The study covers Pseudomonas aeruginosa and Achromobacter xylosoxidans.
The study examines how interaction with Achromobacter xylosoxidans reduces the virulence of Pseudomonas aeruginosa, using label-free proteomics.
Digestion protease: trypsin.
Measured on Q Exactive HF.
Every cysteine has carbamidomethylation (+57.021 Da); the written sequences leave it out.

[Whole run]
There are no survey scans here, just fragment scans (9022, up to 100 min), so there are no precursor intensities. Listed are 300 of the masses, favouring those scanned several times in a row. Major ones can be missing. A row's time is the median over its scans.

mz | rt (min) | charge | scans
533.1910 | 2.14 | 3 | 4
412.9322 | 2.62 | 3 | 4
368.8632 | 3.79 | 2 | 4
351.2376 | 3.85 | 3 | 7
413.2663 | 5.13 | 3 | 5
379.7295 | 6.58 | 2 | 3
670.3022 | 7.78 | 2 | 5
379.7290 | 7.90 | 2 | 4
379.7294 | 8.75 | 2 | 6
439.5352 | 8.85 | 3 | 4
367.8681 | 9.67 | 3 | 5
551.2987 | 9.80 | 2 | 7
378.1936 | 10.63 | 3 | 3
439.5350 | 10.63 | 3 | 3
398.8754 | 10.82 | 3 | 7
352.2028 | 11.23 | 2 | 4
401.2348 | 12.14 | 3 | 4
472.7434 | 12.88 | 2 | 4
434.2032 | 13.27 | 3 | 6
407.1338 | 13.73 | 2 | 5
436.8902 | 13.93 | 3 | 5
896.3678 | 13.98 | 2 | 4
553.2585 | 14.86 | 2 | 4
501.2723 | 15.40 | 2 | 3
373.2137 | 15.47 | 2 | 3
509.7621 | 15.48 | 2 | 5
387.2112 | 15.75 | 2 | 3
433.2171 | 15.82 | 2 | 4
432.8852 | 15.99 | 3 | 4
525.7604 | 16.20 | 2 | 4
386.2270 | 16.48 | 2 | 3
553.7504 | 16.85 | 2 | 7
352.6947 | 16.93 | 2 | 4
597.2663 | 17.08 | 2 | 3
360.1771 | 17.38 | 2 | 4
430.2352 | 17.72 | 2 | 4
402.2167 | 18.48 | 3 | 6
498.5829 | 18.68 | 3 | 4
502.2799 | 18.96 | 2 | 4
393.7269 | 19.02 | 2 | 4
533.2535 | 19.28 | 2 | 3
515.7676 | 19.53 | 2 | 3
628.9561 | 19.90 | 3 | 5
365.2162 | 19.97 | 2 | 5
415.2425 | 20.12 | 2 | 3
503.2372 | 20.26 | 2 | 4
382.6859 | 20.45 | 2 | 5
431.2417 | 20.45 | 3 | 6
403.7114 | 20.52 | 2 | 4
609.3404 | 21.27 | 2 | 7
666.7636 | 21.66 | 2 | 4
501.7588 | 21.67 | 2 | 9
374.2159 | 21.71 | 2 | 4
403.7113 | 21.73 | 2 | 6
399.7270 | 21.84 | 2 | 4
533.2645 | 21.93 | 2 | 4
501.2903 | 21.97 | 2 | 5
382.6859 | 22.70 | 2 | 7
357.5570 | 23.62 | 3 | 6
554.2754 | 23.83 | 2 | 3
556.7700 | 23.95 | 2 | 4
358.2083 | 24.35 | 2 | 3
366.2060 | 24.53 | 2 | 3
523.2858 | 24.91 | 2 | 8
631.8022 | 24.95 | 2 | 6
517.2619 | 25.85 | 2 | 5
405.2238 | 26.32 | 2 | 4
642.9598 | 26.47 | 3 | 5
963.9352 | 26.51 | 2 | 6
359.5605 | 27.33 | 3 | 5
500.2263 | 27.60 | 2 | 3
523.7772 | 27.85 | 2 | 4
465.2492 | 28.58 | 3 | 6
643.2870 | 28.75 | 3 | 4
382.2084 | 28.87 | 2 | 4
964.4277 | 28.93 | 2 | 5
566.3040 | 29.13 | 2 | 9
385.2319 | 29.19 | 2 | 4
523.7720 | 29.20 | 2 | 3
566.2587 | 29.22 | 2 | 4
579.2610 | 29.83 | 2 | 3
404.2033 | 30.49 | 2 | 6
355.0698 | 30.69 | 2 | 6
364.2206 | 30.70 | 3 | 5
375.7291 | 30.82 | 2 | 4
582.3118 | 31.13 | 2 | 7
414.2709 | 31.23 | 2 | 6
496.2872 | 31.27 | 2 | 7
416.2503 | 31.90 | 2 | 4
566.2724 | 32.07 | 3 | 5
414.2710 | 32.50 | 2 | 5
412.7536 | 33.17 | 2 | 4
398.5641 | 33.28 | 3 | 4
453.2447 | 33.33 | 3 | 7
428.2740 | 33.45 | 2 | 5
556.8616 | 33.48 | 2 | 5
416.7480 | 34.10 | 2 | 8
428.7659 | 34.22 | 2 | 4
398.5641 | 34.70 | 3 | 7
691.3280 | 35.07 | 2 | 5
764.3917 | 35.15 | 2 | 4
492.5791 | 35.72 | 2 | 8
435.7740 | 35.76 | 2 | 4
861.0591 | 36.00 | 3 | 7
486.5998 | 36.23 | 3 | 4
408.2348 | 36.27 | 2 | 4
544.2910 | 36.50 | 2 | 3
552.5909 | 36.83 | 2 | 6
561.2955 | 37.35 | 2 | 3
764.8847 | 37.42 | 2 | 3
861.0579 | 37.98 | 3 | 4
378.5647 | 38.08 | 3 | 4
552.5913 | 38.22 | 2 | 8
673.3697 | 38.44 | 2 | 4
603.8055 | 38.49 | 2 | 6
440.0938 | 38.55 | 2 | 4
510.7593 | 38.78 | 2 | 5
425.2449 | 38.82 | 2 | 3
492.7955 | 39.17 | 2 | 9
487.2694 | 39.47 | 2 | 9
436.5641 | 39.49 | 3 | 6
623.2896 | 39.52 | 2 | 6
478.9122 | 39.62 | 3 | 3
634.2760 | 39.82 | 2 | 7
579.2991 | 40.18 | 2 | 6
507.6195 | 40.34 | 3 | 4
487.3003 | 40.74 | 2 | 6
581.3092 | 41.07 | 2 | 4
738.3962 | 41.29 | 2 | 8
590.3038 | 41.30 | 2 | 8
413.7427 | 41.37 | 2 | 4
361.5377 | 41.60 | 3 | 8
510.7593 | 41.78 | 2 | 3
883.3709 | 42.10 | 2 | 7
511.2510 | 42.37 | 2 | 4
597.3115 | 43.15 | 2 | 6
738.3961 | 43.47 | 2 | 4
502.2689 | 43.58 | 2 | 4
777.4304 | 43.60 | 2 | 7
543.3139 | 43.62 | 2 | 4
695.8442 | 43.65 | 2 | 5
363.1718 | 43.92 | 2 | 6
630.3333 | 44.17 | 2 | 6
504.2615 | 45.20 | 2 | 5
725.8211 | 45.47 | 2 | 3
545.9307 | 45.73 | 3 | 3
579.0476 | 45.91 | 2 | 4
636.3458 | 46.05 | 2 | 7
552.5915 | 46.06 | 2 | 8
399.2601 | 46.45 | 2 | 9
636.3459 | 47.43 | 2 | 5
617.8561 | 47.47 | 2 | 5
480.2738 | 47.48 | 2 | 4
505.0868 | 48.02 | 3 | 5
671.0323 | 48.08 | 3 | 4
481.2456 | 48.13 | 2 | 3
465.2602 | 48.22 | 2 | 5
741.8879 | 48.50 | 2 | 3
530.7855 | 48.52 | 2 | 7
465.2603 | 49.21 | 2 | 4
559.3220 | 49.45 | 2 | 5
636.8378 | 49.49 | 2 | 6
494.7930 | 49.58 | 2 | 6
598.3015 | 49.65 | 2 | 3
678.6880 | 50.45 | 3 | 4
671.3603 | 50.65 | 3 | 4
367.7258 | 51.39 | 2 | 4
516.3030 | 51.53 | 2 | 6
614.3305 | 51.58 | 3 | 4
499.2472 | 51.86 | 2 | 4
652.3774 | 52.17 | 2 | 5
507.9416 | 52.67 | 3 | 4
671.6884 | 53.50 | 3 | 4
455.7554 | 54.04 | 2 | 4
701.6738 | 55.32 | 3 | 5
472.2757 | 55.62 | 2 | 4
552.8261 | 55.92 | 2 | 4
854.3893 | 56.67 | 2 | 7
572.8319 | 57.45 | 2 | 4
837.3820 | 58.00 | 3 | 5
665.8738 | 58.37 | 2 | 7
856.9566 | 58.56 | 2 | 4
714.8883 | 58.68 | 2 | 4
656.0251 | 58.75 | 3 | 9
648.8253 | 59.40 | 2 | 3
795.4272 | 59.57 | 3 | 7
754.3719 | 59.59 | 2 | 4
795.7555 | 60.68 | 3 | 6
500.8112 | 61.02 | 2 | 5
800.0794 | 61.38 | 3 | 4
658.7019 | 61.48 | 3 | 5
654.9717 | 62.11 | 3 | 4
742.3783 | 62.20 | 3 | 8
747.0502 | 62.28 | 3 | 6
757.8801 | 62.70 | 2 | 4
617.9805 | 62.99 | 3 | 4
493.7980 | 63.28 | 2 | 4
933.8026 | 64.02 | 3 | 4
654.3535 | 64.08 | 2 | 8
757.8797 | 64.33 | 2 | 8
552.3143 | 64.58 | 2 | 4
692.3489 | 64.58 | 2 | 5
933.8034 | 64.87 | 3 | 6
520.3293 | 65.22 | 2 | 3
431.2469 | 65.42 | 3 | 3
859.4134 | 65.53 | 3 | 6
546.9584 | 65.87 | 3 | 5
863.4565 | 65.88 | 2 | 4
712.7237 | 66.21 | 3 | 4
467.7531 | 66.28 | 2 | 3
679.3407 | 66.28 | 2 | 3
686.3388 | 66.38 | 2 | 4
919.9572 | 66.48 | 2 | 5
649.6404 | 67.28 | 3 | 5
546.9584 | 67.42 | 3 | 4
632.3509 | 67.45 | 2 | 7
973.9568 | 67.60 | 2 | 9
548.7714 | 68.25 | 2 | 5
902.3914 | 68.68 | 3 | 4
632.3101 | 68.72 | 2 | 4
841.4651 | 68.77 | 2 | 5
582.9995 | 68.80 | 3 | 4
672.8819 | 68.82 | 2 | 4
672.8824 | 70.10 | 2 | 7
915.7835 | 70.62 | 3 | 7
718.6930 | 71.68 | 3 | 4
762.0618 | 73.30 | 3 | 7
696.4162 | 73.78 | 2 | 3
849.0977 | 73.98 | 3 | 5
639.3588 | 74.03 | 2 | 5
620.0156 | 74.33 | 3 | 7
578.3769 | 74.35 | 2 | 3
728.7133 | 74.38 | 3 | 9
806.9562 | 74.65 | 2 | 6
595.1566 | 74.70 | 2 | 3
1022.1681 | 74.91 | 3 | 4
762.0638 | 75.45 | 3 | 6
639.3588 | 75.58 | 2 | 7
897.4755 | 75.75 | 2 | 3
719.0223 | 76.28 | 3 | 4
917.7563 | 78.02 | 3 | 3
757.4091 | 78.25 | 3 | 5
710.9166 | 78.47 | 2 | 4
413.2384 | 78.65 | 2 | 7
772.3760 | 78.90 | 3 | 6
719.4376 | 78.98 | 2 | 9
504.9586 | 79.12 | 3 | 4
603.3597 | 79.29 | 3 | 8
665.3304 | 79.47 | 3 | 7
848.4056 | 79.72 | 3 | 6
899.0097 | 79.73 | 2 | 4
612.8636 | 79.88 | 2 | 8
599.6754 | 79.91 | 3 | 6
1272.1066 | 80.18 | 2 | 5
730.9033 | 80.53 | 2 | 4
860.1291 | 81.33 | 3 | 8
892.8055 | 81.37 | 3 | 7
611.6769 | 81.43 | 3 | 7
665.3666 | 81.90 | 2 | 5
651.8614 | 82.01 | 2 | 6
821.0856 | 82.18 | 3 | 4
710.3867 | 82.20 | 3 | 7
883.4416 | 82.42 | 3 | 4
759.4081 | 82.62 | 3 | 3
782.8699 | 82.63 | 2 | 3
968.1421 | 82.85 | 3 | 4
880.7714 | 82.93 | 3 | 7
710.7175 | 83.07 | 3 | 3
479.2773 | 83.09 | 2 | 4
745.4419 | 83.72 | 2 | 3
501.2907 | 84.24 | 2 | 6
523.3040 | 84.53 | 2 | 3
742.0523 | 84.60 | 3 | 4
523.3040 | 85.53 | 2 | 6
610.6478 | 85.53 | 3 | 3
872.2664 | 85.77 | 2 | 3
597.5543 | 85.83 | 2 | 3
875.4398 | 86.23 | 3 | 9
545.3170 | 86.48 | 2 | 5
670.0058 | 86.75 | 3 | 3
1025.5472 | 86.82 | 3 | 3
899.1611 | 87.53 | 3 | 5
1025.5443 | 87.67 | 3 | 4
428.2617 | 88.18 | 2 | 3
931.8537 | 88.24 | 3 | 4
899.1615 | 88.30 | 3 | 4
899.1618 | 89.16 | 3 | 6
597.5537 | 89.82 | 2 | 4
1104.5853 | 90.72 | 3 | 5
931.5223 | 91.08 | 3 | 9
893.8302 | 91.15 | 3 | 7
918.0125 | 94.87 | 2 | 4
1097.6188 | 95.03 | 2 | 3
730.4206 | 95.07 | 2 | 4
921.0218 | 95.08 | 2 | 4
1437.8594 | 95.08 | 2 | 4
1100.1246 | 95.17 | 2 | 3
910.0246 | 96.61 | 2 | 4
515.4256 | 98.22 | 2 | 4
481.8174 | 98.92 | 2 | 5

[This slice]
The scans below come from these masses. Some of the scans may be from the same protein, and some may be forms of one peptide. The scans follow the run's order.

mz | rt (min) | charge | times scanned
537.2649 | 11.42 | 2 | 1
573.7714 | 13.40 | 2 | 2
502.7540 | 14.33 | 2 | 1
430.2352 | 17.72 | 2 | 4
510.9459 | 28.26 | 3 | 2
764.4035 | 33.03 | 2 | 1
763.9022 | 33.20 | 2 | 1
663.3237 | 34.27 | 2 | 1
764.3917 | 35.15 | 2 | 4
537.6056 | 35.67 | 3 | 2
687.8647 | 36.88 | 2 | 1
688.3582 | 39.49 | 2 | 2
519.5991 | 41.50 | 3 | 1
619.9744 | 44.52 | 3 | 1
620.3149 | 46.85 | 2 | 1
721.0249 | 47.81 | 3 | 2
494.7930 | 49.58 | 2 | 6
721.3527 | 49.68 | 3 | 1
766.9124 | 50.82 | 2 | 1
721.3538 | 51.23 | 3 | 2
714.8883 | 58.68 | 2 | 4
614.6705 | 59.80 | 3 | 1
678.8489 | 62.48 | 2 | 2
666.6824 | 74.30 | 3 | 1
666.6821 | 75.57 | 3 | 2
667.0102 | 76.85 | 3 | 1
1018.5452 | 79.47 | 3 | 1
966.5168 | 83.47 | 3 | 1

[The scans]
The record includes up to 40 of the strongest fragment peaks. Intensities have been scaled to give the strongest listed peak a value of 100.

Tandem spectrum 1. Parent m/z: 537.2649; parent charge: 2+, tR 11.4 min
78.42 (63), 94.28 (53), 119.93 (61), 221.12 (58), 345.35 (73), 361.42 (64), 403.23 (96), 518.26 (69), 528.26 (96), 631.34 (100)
Candidates:
  QGQELDAGQK, fairly high
Explained peaks: y4 = 403.23, y5 = 518.26, parent-H2O^2 = 528.26, y6 = 631.34

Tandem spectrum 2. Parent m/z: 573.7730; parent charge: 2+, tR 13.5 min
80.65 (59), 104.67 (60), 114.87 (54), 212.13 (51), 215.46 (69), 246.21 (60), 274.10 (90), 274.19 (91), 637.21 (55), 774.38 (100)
Candidates:
  SGEVQEQDVR, fairly high
Explained peaks: b3 = 274.10, y2 = 274.19, y6 = 774.38

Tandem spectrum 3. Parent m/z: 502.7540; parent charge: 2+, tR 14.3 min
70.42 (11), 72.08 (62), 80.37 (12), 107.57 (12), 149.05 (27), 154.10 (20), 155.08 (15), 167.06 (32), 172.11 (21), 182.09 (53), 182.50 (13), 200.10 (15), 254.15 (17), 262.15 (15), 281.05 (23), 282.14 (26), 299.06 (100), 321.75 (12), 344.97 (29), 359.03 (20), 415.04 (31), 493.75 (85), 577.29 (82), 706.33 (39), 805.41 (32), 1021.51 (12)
Candidates:
  QAVESEVSR, high
Explained peaks: imm V = 72.08, a2 = 172.11, b2-H2O = 182.09, b2 = 200.10, y2 = 262.15, b3-NH3 = 282.14, parent-H2O^2 = 493.75, y5 = 577.29, y6 = 706.33, y7 = 805.41

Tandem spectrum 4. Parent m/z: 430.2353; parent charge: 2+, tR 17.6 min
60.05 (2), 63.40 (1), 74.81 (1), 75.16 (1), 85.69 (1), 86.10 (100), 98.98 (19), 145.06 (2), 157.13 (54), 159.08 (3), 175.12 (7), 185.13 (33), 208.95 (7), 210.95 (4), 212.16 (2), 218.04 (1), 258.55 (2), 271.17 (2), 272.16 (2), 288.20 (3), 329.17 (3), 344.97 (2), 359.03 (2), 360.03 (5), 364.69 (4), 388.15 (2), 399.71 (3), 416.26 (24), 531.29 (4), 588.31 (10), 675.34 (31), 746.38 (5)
Candidates:
  LASGDGALR, high
Explained peaks: imm S = 60.05, imm L/I = 86.10, internal SG = 145.06, a2 = 157.13, internal AS = 159.08, y1 = 175.12, b2 = 185.13, y2-NH3 = 271.17, b3 = 272.16, y2 = 288.20, y7-H2O^2 = 329.17, y8-H2O^2 = 364.69, y4 = 416.26, y5 = 531.29, y6 = 588.31, y7 = 675.34, y8 = 746.38

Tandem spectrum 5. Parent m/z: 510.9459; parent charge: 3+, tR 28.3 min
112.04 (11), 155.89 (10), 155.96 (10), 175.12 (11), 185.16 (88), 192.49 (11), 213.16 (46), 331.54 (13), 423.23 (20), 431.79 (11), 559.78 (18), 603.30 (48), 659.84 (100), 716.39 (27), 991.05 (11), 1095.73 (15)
Candidates:
  VLLSASDEQGVTRR, fairly high
Explained peaks: y1 = 175.12, a2 = 185.16, b2 = 213.16, y7^2 = 423.23, y10^2 = 559.78, y11^2 = 603.30, y12^2 = 659.84, y13^2 = 716.39

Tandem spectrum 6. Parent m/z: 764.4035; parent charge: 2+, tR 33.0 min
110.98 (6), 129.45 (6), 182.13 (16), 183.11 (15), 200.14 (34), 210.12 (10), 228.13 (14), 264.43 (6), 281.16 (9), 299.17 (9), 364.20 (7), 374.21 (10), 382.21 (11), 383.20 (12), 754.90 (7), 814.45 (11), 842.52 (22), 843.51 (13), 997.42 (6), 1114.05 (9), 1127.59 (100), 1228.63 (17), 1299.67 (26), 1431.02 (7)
Candidates:
  QVATPSEAQQLAQR picked at isotope +1, fairly high
Explained peaks: a2 = 200.14, b2-H2O = 210.12, b2 = 228.13, b3-H2O = 281.16, b3 = 299.17, y3 = 374.21, b4-H2O = 382.21, b4-NH3 = 383.20, parent-H2O^2 = 754.90, y7 = 814.45, y10 = 1127.59, y11 = 1228.63, y12 = 1299.67

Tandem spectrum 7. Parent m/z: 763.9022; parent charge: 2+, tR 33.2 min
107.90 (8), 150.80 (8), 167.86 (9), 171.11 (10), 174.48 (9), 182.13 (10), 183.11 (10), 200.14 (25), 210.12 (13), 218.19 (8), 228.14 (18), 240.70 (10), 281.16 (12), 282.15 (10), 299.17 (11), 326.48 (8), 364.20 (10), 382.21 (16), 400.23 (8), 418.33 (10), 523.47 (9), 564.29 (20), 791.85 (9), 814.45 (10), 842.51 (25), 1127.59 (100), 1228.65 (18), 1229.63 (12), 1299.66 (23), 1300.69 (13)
Candidates:
  QVATPSEAQQLAQR, fairly high
Explained peaks: internal VA = 171.11, a2 = 200.14, b2-H2O = 210.12, b2 = 228.14, b3-H2O = 281.16, b3-NH3 = 282.15, b3 = 299.17, b4-H2O = 382.21, b4 = 400.23, y10^2 = 564.29, y7 = 814.45, y10 = 1127.59, y12 = 1299.66

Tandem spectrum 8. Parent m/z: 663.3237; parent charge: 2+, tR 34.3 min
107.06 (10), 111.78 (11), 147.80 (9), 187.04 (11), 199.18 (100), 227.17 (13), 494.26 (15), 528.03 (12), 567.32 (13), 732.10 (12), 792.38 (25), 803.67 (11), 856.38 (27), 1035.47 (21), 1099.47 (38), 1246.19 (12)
Candidates:
  LIDQGM[Oxidation]SAAFEK, fairly high
Explained peaks: a2 = 199.18, b2 = 227.17, y4 = 494.26, y8-CH4SO = 792.38, y8 = 856.38, y10-CH4SO = 1035.47, y10 = 1099.47

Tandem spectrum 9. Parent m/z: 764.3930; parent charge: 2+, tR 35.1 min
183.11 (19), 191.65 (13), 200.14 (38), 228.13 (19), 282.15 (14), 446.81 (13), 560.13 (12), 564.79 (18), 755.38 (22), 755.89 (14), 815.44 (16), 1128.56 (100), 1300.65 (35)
Candidates:
  QVATPSEAQ[Deamidated]QLAQR, very low
  QVATPSEAQQ[Deamidated]LAQR, very low
  QVATPSEAQQLAQ[Deamidated]R, very low
These differ only in where the modification sits.
Explained peaks for the leading candidate: a2 = 200.14, b2 = 228.13, b3-NH3 = 282.15, parent-H2O^2 = 755.38, y7 = 815.44, y10 = 1128.56, y12 = 1300.65

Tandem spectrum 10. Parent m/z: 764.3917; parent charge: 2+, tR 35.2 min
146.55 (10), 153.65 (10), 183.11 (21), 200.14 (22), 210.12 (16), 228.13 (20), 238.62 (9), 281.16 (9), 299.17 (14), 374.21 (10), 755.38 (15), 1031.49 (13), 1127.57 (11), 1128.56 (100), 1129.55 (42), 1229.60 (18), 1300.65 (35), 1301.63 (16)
Candidates:
  QVATPSEAQ[Deamidated]QLAQR, low
  QVATPSEAQQ[Deamidated]LAQR, low
These differ only in where the modification sits.
Explained peaks for the leading candidate: a2 = 200.14, b2-H2O = 210.12, b2 = 228.13, b3-H2O = 281.16, b3 = 299.17, y3 = 374.21, parent-H2O^2 = 755.38, y10 = 1128.56, y11 = 1229.60, y12 = 1300.65

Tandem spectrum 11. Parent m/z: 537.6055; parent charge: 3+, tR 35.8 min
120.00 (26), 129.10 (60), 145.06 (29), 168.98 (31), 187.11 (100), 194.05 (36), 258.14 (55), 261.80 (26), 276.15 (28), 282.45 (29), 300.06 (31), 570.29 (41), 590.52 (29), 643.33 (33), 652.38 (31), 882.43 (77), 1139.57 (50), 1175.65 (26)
Candidates:
  SGIDVSGISNYKNEK, fairly high
Explained peaks: y1-H2O = 129.10, b2 = 145.06, b3 = 258.14, y2 = 276.15, y10^2 = 570.29, y7 = 882.43, y10 = 1139.57

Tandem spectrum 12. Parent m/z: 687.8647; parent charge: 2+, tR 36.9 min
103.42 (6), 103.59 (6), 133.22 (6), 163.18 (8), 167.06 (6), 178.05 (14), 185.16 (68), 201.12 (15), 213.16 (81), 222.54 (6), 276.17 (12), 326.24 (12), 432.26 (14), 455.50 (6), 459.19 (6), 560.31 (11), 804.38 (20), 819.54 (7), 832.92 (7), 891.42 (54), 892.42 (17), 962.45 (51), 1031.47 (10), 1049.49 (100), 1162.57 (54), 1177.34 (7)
Candidates:
  VLLSASDEQGVTR, high
Explained peaks: a2 = 185.16, internal LS = 201.12, b2 = 213.16, y2 = 276.17, b3 = 326.24, y4 = 432.26, y5 = 560.31, y7 = 804.38, y9 = 962.45, y10-H2O = 1031.47, y10 = 1049.49, y11 = 1162.57

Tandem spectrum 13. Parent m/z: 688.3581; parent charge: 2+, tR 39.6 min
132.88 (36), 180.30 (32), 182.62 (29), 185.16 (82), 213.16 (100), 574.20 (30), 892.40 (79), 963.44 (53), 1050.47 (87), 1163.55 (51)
Against scan 12, the neutral mass is about 0.99 Da heavier. Shared peaks include scan 12's b2. Shifted by that mass: scan 12's y9 to 963.44, y10 to 1050.47, y11 to 1163.55.
Candidates:
  VLLSASDEQ[Deamidated]GVTR, medium
Explained peaks: a2 = 185.16, b2 = 213.16, y8 = 892.40, y9 = 963.44, y10 = 1050.47, y11 = 1163.55

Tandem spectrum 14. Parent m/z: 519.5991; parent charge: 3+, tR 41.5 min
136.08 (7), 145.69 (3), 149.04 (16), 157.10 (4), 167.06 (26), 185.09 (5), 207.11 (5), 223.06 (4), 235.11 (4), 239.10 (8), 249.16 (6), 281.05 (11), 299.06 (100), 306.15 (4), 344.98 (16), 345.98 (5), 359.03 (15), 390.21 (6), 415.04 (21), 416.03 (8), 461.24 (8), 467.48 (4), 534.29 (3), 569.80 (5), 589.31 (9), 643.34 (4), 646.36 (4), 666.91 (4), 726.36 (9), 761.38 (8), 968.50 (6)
Candidates:
  SPSFAVELHQAASGR, high
Explained peaks: a2 = 157.10, b2 = 185.09, y4 = 390.21, y5 = 461.24, y10^2 = 534.29, y11^2 = 569.80, b6 = 589.31, y12^2 = 643.34, y7 = 726.36, b9 = 968.50

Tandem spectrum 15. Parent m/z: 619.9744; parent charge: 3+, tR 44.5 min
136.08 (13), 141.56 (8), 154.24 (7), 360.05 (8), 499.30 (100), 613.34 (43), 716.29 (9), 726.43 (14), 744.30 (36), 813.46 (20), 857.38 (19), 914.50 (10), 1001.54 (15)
Candidates:
  VGHDDGYLSTSLNPGVAR, fairly high
Explained peaks: imm Y = 136.08, y5 = 499.30, y6 = 613.34, a7 = 716.29, y7 = 726.43, b7 = 744.30, y8 = 813.46, b8 = 857.38, y9 = 914.50, y10 = 1001.54

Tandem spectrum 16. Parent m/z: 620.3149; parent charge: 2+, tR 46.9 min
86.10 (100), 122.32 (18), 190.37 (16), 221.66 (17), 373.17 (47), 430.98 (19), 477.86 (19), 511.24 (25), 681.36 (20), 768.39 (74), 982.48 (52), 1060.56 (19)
Candidates:
  SGIDVSGISNYK, fairly high
Explained peaks: imm L/I = 86.10, b4 = 373.17, y4 = 511.24, y6 = 681.36, y7 = 768.39, y9 = 982.48

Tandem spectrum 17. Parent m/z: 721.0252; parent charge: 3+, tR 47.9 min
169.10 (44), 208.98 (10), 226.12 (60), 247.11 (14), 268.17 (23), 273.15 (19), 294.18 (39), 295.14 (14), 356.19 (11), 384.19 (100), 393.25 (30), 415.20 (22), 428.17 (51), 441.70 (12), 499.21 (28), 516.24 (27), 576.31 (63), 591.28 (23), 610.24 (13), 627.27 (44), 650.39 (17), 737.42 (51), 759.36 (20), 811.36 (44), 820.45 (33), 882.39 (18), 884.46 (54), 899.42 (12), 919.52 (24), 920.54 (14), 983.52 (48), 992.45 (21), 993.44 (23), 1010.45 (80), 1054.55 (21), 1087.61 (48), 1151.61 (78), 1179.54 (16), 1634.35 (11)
Candidates:
  TGPQPSQDAQPAVM[Oxidation]SSAVVFK, high
Explained peaks: internal PA = 169.10, internal PQ = 226.12, internal VM[Oxidation] = 247.11, internal PAV = 268.17, y2 = 294.18, a4 = 356.19, b4 = 384.19, y3 = 393.25, internal PAVM[Oxidation] = 415.20, internal PSQDA = 499.21, y11^2 = 576.31, internal PSQDAQ = 627.27, y6 = 650.39, y7 = 737.42, b8 = 811.36, y8-CH4SO = 820.45, b9 = 882.39, y8 = 884.46, y9-CH4SO = 919.52, y9 = 983.52, b10-H2O = 992.45, b10-NH3 = 993.44, b10 = 1010.45, y10 = 1054.55, y11-CH4SO = 1087.61, y11 = 1151.61

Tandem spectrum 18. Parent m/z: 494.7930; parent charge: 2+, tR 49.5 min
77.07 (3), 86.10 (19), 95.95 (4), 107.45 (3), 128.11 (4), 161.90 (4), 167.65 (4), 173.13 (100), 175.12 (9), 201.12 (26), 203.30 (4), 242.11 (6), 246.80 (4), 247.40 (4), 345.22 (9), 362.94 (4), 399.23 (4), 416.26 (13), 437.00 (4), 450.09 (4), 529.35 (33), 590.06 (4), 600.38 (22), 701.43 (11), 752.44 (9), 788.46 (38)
Candidates:
  SLSTALAGIR, high
Explained peaks: imm L/I = 86.10, a2 = 173.13, y1 = 175.12, b2 = 201.12, y3 = 345.22, y4-NH3 = 399.23, y4 = 416.26, y5 = 529.35, y6 = 600.38, y7 = 701.43, y8 = 788.46

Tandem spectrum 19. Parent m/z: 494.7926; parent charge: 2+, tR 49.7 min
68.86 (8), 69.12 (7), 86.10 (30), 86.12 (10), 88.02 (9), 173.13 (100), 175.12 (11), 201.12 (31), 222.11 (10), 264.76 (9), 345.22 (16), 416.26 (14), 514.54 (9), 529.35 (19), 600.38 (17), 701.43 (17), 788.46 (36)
Same precursor as scan 18 and at about the same time. Recurring here: scan 18's b2, y1, y3, y4, y5, y6, y7 and y8.
Candidates:
  SLSTALAGIR, high
Explained peaks: imm L/I = 86.10, a2 = 173.13, y1 = 175.12, b2 = 201.12, y3 = 345.22, y4 = 416.26, y5 = 529.35, y6 = 600.38, y7 = 701.43, y8 = 788.46

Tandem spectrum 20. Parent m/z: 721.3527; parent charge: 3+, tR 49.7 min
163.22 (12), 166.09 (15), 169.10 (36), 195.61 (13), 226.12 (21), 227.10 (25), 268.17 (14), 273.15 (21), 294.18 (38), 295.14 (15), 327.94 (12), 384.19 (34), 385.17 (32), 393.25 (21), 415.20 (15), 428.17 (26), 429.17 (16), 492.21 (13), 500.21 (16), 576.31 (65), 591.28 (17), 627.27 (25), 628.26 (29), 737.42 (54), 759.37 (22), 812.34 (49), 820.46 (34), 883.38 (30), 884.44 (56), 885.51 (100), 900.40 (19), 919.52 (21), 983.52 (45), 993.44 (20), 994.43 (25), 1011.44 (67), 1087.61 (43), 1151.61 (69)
Candidates:
  TGPQ[Deamidated]PSQDAQPAVM[Oxidation]SSAVVFK, low
  TGPQPSQ[Deamidated]DAQPAVM[Oxidation]SSAVVFK, very low
These differ only in where the modification sits.
Explained peaks for the leading candidate: internal PA = 169.10, internal QP = 226.12, internal PQ[Deamidated] = 227.10, internal PAV = 268.17, y2 = 294.18, b4 = 385.17, y3 = 393.25, internal PAVM[Oxidation] = 415.20, internal PSQD = 428.17, y11^2 = 576.31, internal PSQDAQ = 627.27, y7 = 737.42, b8 = 812.34, y8-CH4SO = 820.46, b9 = 883.38, y8 = 884.44, y9-CH4SO = 919.52, y9 = 983.52, b10-H2O = 993.44, b10 = 1011.44, y11-CH4SO = 1087.61, y11 = 1151.61

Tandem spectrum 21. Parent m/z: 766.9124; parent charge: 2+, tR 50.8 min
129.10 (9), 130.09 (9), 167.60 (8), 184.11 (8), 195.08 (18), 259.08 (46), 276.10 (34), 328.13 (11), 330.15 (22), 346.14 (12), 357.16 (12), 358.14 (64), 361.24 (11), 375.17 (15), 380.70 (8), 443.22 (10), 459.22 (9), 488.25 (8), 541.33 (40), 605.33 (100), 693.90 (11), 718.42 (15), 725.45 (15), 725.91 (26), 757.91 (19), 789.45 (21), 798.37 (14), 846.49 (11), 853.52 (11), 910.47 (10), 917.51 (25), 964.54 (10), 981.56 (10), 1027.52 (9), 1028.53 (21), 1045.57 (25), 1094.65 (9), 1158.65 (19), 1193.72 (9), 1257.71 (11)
Candidates:
  QM[Oxidation]VLQQALPM[Oxidation]TLK, high
Explained peaks: y1-H2O = 129.10, y1-NH3 = 130.09, b2-NH3 = 259.08, b2 = 276.10, internal PM[Oxidation]T-H2O = 328.13, internal PM[Oxidation]T = 346.14, b3-H2O = 357.16, b3-NH3 = 358.14, y3 = 361.24, b3 = 375.17, internal LPM[Oxidation]T = 459.22, b4 = 488.25, y5-CH4SO = 541.33, y5 = 605.33, y6 = 718.42, parent-H2O^2 = 757.91, y7 = 789.45, b7-NH3 = 798.37, b8-H2O = 910.47, y8 = 917.51, y9-CH4SO = 981.56, y9-NH3 = 1028.53, y9 = 1045.57, y10-CH4SO = 1094.65, y10 = 1158.65, y11-CH4SO = 1193.72, y11 = 1257.71

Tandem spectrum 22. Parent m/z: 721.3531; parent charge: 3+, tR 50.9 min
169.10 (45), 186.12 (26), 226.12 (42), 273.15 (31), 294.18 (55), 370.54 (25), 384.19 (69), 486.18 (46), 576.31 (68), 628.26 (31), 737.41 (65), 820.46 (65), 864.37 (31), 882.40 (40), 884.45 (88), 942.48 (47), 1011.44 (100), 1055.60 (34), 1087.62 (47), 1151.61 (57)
Relative to scan 17, the neutral mass is about 0.98 Da heavier. The peaks in common include scan 17's b4, y2, y7, y8, y11 and y11^2. Shifted by that mass: that scan's b10 to 1011.44.
Candidates:
  TGPQPSQDAQ[Deamidated]PAVM[Oxidation]SSAVVFK, medium
  TGPQPSQ[Deamidated]DAQPAVM[Oxidation]SSAVVFK, very low
Explained peaks for the leading candidate: internal PA = 169.10, internal PQ = 226.12, y2 = 294.18, b4 = 384.19, y11^2 = 576.31, internal PSQDAQ[Deamidated] = 628.26, y7 = 737.41, y8-CH4SO = 820.46, y8 = 884.45, b10 = 1011.44, y11 = 1151.61

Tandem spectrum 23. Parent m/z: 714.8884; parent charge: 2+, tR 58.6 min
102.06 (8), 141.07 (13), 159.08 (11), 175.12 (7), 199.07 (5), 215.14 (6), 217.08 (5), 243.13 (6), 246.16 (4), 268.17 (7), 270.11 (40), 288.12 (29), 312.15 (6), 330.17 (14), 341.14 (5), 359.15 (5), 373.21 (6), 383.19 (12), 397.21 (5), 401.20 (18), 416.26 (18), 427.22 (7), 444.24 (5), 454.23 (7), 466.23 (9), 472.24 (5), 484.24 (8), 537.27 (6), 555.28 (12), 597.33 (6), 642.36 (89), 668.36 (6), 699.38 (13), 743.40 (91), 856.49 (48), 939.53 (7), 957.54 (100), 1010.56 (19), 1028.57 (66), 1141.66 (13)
Candidates:
  ASELATLTPEGLAR, high
Explained peaks: imm E = 102.06, b2-H2O = 141.07, b2 = 159.08, y1 = 175.12, internal SE-H2O = 199.07, internal TL = 215.14, internal SE = 217.08, internal EL = 243.13, y2 = 246.16, b3-H2O = 270.11, b3 = 288.12, internal SEL-H2O = 312.15, internal SEL = 330.17, a4 = 373.21, b4-H2O = 383.19, internal PEGL = 397.21, b4 = 401.20, y4 = 416.26, a5 = 444.24, b5-H2O = 454.23, b5 = 472.24, b6-H2O = 555.28, y6 = 642.36, b7-H2O = 668.36, y7 = 743.40, y8 = 856.49, y9-H2O = 939.53, y9 = 957.54, y10-H2O = 1010.56, y10 = 1028.57, y11 = 1141.66

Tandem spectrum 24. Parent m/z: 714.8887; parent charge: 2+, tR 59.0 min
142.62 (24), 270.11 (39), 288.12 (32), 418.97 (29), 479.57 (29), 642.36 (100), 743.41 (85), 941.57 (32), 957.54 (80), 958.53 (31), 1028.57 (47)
The same precursor as scan 23 and at about the same time. Recurring here: scan 23's b3, y6, y7 and y9.
Candidates:
  ASELATLTPEGLAR, fairly high
Explained peaks: b3-H2O = 270.11, b3 = 288.12, y6 = 642.36, y7 = 743.41, y9 = 957.54

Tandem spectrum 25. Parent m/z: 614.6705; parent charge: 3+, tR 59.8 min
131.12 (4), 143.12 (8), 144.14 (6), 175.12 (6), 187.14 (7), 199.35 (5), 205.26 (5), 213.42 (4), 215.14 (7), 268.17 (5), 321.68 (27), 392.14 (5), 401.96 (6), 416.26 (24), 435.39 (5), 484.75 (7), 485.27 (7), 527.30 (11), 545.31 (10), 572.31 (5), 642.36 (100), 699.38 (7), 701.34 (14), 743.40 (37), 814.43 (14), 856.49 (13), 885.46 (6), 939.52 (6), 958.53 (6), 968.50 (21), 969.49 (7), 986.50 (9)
Against scan 24, the neutral mass is about 413.23 Da heavier. Recurring here: that scan's y6 and y7. Shifted by that mass: that scan's b3 to 701.34 (b7 here).
Candidates:
  GLDKASELATLTPEGLAR, high
Explained peaks: a2 = 143.12, y1 = 175.12, internal TL-CO = 187.14, internal TL = 215.14, y6^2 = 321.68, y4 = 416.26, b10-H2O^2 = 484.75, b5 = 485.27, y5-H2O = 527.30, y5 = 545.31, b6 = 572.31, y6 = 642.36, b7 = 701.34, y7 = 743.40, b8 = 814.43, y8 = 856.49, b9 = 885.46, y9-H2O = 939.52, b10-H2O = 968.50, b10-NH3 = 969.49, b10 = 986.50

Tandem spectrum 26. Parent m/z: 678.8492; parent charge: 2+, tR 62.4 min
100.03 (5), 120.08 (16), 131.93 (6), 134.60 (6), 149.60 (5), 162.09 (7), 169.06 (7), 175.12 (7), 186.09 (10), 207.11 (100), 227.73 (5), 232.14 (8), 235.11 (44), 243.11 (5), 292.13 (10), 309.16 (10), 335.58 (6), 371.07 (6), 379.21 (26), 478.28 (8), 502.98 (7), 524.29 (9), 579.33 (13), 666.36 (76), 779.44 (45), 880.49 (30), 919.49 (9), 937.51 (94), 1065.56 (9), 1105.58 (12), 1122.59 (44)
Candidates:
  SFGQGTISTVFGR, high
Explained peaks: imm F = 120.08, y1 = 175.12, internal GQ = 186.09, a2 = 207.11, y2 = 232.14, b2 = 235.11, internal GQG = 243.11, b3 = 292.13, y3 = 379.21, y4 = 478.28, y10-H2O^2 = 524.29, y5 = 579.33, y6 = 666.36, y7 = 779.44, y8 = 880.49, y9-H2O = 919.49, y9 = 937.51, y10 = 1065.56, y11-NH3 = 1105.58, y11 = 1122.59

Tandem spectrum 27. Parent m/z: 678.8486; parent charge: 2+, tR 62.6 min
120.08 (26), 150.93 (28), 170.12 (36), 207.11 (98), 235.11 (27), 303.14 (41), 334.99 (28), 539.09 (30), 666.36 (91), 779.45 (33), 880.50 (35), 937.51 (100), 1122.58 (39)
The same precursor as scan 26 and at about the same time. Recurring here: scan 26's b2, y6, y7, y8, y9 and y11.
Candidates:
  SFGQGTISTVFGR, fairly high
Explained peaks: imm F = 120.08, a2 = 207.11, b2 = 235.11, y6 = 666.36, y7 = 779.45, y8 = 880.50, y9 = 937.51, y11 = 1122.58

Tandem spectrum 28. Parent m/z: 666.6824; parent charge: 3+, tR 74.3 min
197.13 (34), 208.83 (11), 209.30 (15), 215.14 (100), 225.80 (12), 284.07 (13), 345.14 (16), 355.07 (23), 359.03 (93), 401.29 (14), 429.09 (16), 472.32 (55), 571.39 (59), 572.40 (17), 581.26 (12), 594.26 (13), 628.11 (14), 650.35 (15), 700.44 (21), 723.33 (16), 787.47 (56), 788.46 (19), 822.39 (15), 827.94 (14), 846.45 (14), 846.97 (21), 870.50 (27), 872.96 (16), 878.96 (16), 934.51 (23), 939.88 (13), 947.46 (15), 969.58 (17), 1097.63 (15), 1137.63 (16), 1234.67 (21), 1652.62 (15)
Candidates:
  EITDQLHQVM[Oxidation]SEVALLR, fairly high
Explained peaks: a2 = 215.14, internal TDQ = 345.14, y3 = 401.29, y4 = 472.32, y5 = 571.39, y6 = 700.44, y7 = 787.47, y14^2 = 827.94, y8-CH4SO = 870.50, y8 = 934.51, b8-H2O = 947.46, y10-CH4SO = 1097.63

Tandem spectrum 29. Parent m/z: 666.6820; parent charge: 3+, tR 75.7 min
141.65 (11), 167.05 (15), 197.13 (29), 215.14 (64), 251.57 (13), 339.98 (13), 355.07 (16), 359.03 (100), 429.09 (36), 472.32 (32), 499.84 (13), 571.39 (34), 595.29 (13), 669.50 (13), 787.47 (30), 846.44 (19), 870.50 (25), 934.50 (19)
Same precursor as scan 28. The peaks in common include that scan's y4, y5, y7 and y8.
Candidates:
  EITDQLHQVM[Oxidation]SEVALLR, fairly high
Explained peaks: a2 = 215.14, y4 = 472.32, y5 = 571.39, y7 = 787.47, y8-CH4SO = 870.50, y8 = 934.50

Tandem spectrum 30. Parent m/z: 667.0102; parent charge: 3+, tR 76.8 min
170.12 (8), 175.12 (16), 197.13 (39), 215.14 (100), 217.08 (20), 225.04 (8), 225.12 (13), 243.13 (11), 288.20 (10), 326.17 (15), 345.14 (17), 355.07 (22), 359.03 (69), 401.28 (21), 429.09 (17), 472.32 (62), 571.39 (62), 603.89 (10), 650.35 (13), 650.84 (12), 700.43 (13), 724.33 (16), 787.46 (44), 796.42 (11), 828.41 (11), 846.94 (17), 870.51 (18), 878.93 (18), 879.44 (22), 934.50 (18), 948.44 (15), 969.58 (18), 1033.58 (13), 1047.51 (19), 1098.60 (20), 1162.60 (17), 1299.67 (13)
Against scan 28, the neutral mass is about 0.98 Da heavier. The peaks in common include that scan's y3, y4, y5, y6, y7 and y8. Shifted by that mass, divided by the ion's charge: that scan's y14^2 to 828.41.
Candidates:
  EITDQLHQ[Deamidated]VM[Oxidation]SEVALLR, high
Explained peaks: y1 = 175.12, a2 = 215.14, internal TD = 217.08, b2-H2O = 225.12, b2 = 243.13, y2 = 288.20, b3-H2O = 326.17, internal TDQ = 345.14, y3 = 401.28, y4 = 472.32, y5 = 571.39, y11^2 = 650.35, y6 = 700.43, y7 = 787.46, y14-CH4SO^2 = 796.42, y14^2 = 828.41, y15-CH4SO^2 = 846.94, y15^2 = 878.93, y8 = 934.50, b8-H2O = 948.44, y9-CH4SO = 969.58, y9 = 1033.58, b9-H2O = 1047.51, y10 = 1162.60, y11 = 1299.67

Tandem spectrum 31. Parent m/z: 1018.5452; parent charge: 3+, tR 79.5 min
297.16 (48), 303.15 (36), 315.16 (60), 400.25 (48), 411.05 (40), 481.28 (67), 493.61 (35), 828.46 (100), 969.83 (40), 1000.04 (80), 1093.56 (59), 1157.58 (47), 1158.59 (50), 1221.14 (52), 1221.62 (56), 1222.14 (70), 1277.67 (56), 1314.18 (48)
Candidates:
  SIGGIALQQWGTTGGAASQLVLDASPELRR picked at isotope +1, low
Explained peaks: b4-H2O = 297.16, b4 = 315.16, b6-H2O = 481.28, y7 = 828.46, y20^2 = 1000.04, b11-H2O = 1093.56, y23^2 = 1221.14, y24^2 = 1277.67

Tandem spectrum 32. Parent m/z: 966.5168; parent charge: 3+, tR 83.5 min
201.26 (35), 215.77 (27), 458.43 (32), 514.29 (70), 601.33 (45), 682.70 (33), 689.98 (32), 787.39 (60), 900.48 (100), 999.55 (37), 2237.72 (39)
Candidates:
  SIGGIALQQWGTTGGAASQLVLDASPELR picked at isotope +1, low
Explained peaks: y4 = 514.29, y5 = 601.33, y7 = 787.39, y8 = 900.48, y9 = 999.55

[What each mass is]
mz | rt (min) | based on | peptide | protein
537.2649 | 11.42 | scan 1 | QGQELDAGQK | exoS
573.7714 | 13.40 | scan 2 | SGEVQEQDVR | exoS
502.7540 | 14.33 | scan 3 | QAVESEVSR | exoS
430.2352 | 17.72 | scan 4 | LASGDGALR | exoS (or a close relative)
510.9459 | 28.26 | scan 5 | VLLSASDEQGVTRR | exoS
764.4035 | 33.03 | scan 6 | QVATPSEAQQLAQR picked at isotope +1 | exoS
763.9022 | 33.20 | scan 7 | QVATPSEAQQLAQR | exoS
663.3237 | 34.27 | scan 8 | LIDQGM[Oxidation]SAAFEK | exoS
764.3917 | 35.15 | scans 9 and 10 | QVATPSEAQ[Deamidated]QLAQR (only a guess) | exoS, if the peptide is right
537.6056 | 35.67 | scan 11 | SGIDVSGISNYKNEK | exoS
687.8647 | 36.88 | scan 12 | VLLSASDEQGVTR | exoS
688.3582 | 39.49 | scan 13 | VLLSASDEQ[Deamidated]GVTR (uncertain) | exoS, if the peptide is right
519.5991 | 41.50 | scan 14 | SPSFAVELHQAASGR | exoS
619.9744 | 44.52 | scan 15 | VGHDDGYLSTSLNPGVAR | exoS
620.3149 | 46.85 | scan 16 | SGIDVSGISNYK | exoS
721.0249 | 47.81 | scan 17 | TGPQPSQDAQPAVM[Oxidation]SSAVVFK | exoS
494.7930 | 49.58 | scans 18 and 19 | SLSTALAGIR | exoS
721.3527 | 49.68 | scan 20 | TGPQ[Deamidated]PSQDAQPAVM[Oxidation]SSAVVFK (site uncertain) | exoS
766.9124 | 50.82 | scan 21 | QM[Oxidation]VLQQALPM[Oxidation]TLK | exoS
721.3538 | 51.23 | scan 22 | TGPQPSQDAQ[Deamidated]PAVM[Oxidation]SSAVVFK (uncertain) | exoS
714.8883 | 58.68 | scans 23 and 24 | ASELATLTPEGLAR | exoS
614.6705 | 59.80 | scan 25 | GLDKASELATLTPEGLAR | exoS
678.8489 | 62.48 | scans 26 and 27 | SFGQGTISTVFGR | exoS
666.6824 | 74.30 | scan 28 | EITDQLHQVM[Oxidation]SEVALLR | exoS
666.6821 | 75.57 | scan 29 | EITDQLHQVM[Oxidation]SEVALLR | exoS
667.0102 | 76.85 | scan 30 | EITDQLHQ[Deamidated]VM[Oxidation]SEVALLR | exoS
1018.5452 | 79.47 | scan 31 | SIGGIALQQWGTTGGAASQLVLDASPELRR picked at isotope +1 (uncertain) | exoS, if the peptide is right
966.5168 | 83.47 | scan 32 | SIGGIALQQWGTTGGAASQLVLDASPELR picked at isotope +1 (uncertain) | exoS, if the peptide is right

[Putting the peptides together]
- Scans 1, 2, 3, 4, 5, 6, 7, 8, 11, 12, 14, 15, 16, 17, 18, 19, 20, 21, 22, 23, 24, 25, 26, 27, 28, 29 and 30: 19 peptides of Secreted exoenzyme S (exoS, G3XDA1, Pseudomonas aeruginosa). These scans cover residues 9-23, 31-44, 82-133, 138-156, 205-230, 286-307, 335-380, 392-405 and 435-444 of its 453 residues. 1 of the peptides could also come from a close relative. Scans 9, 10, 13, 31 and 32 may belong here too.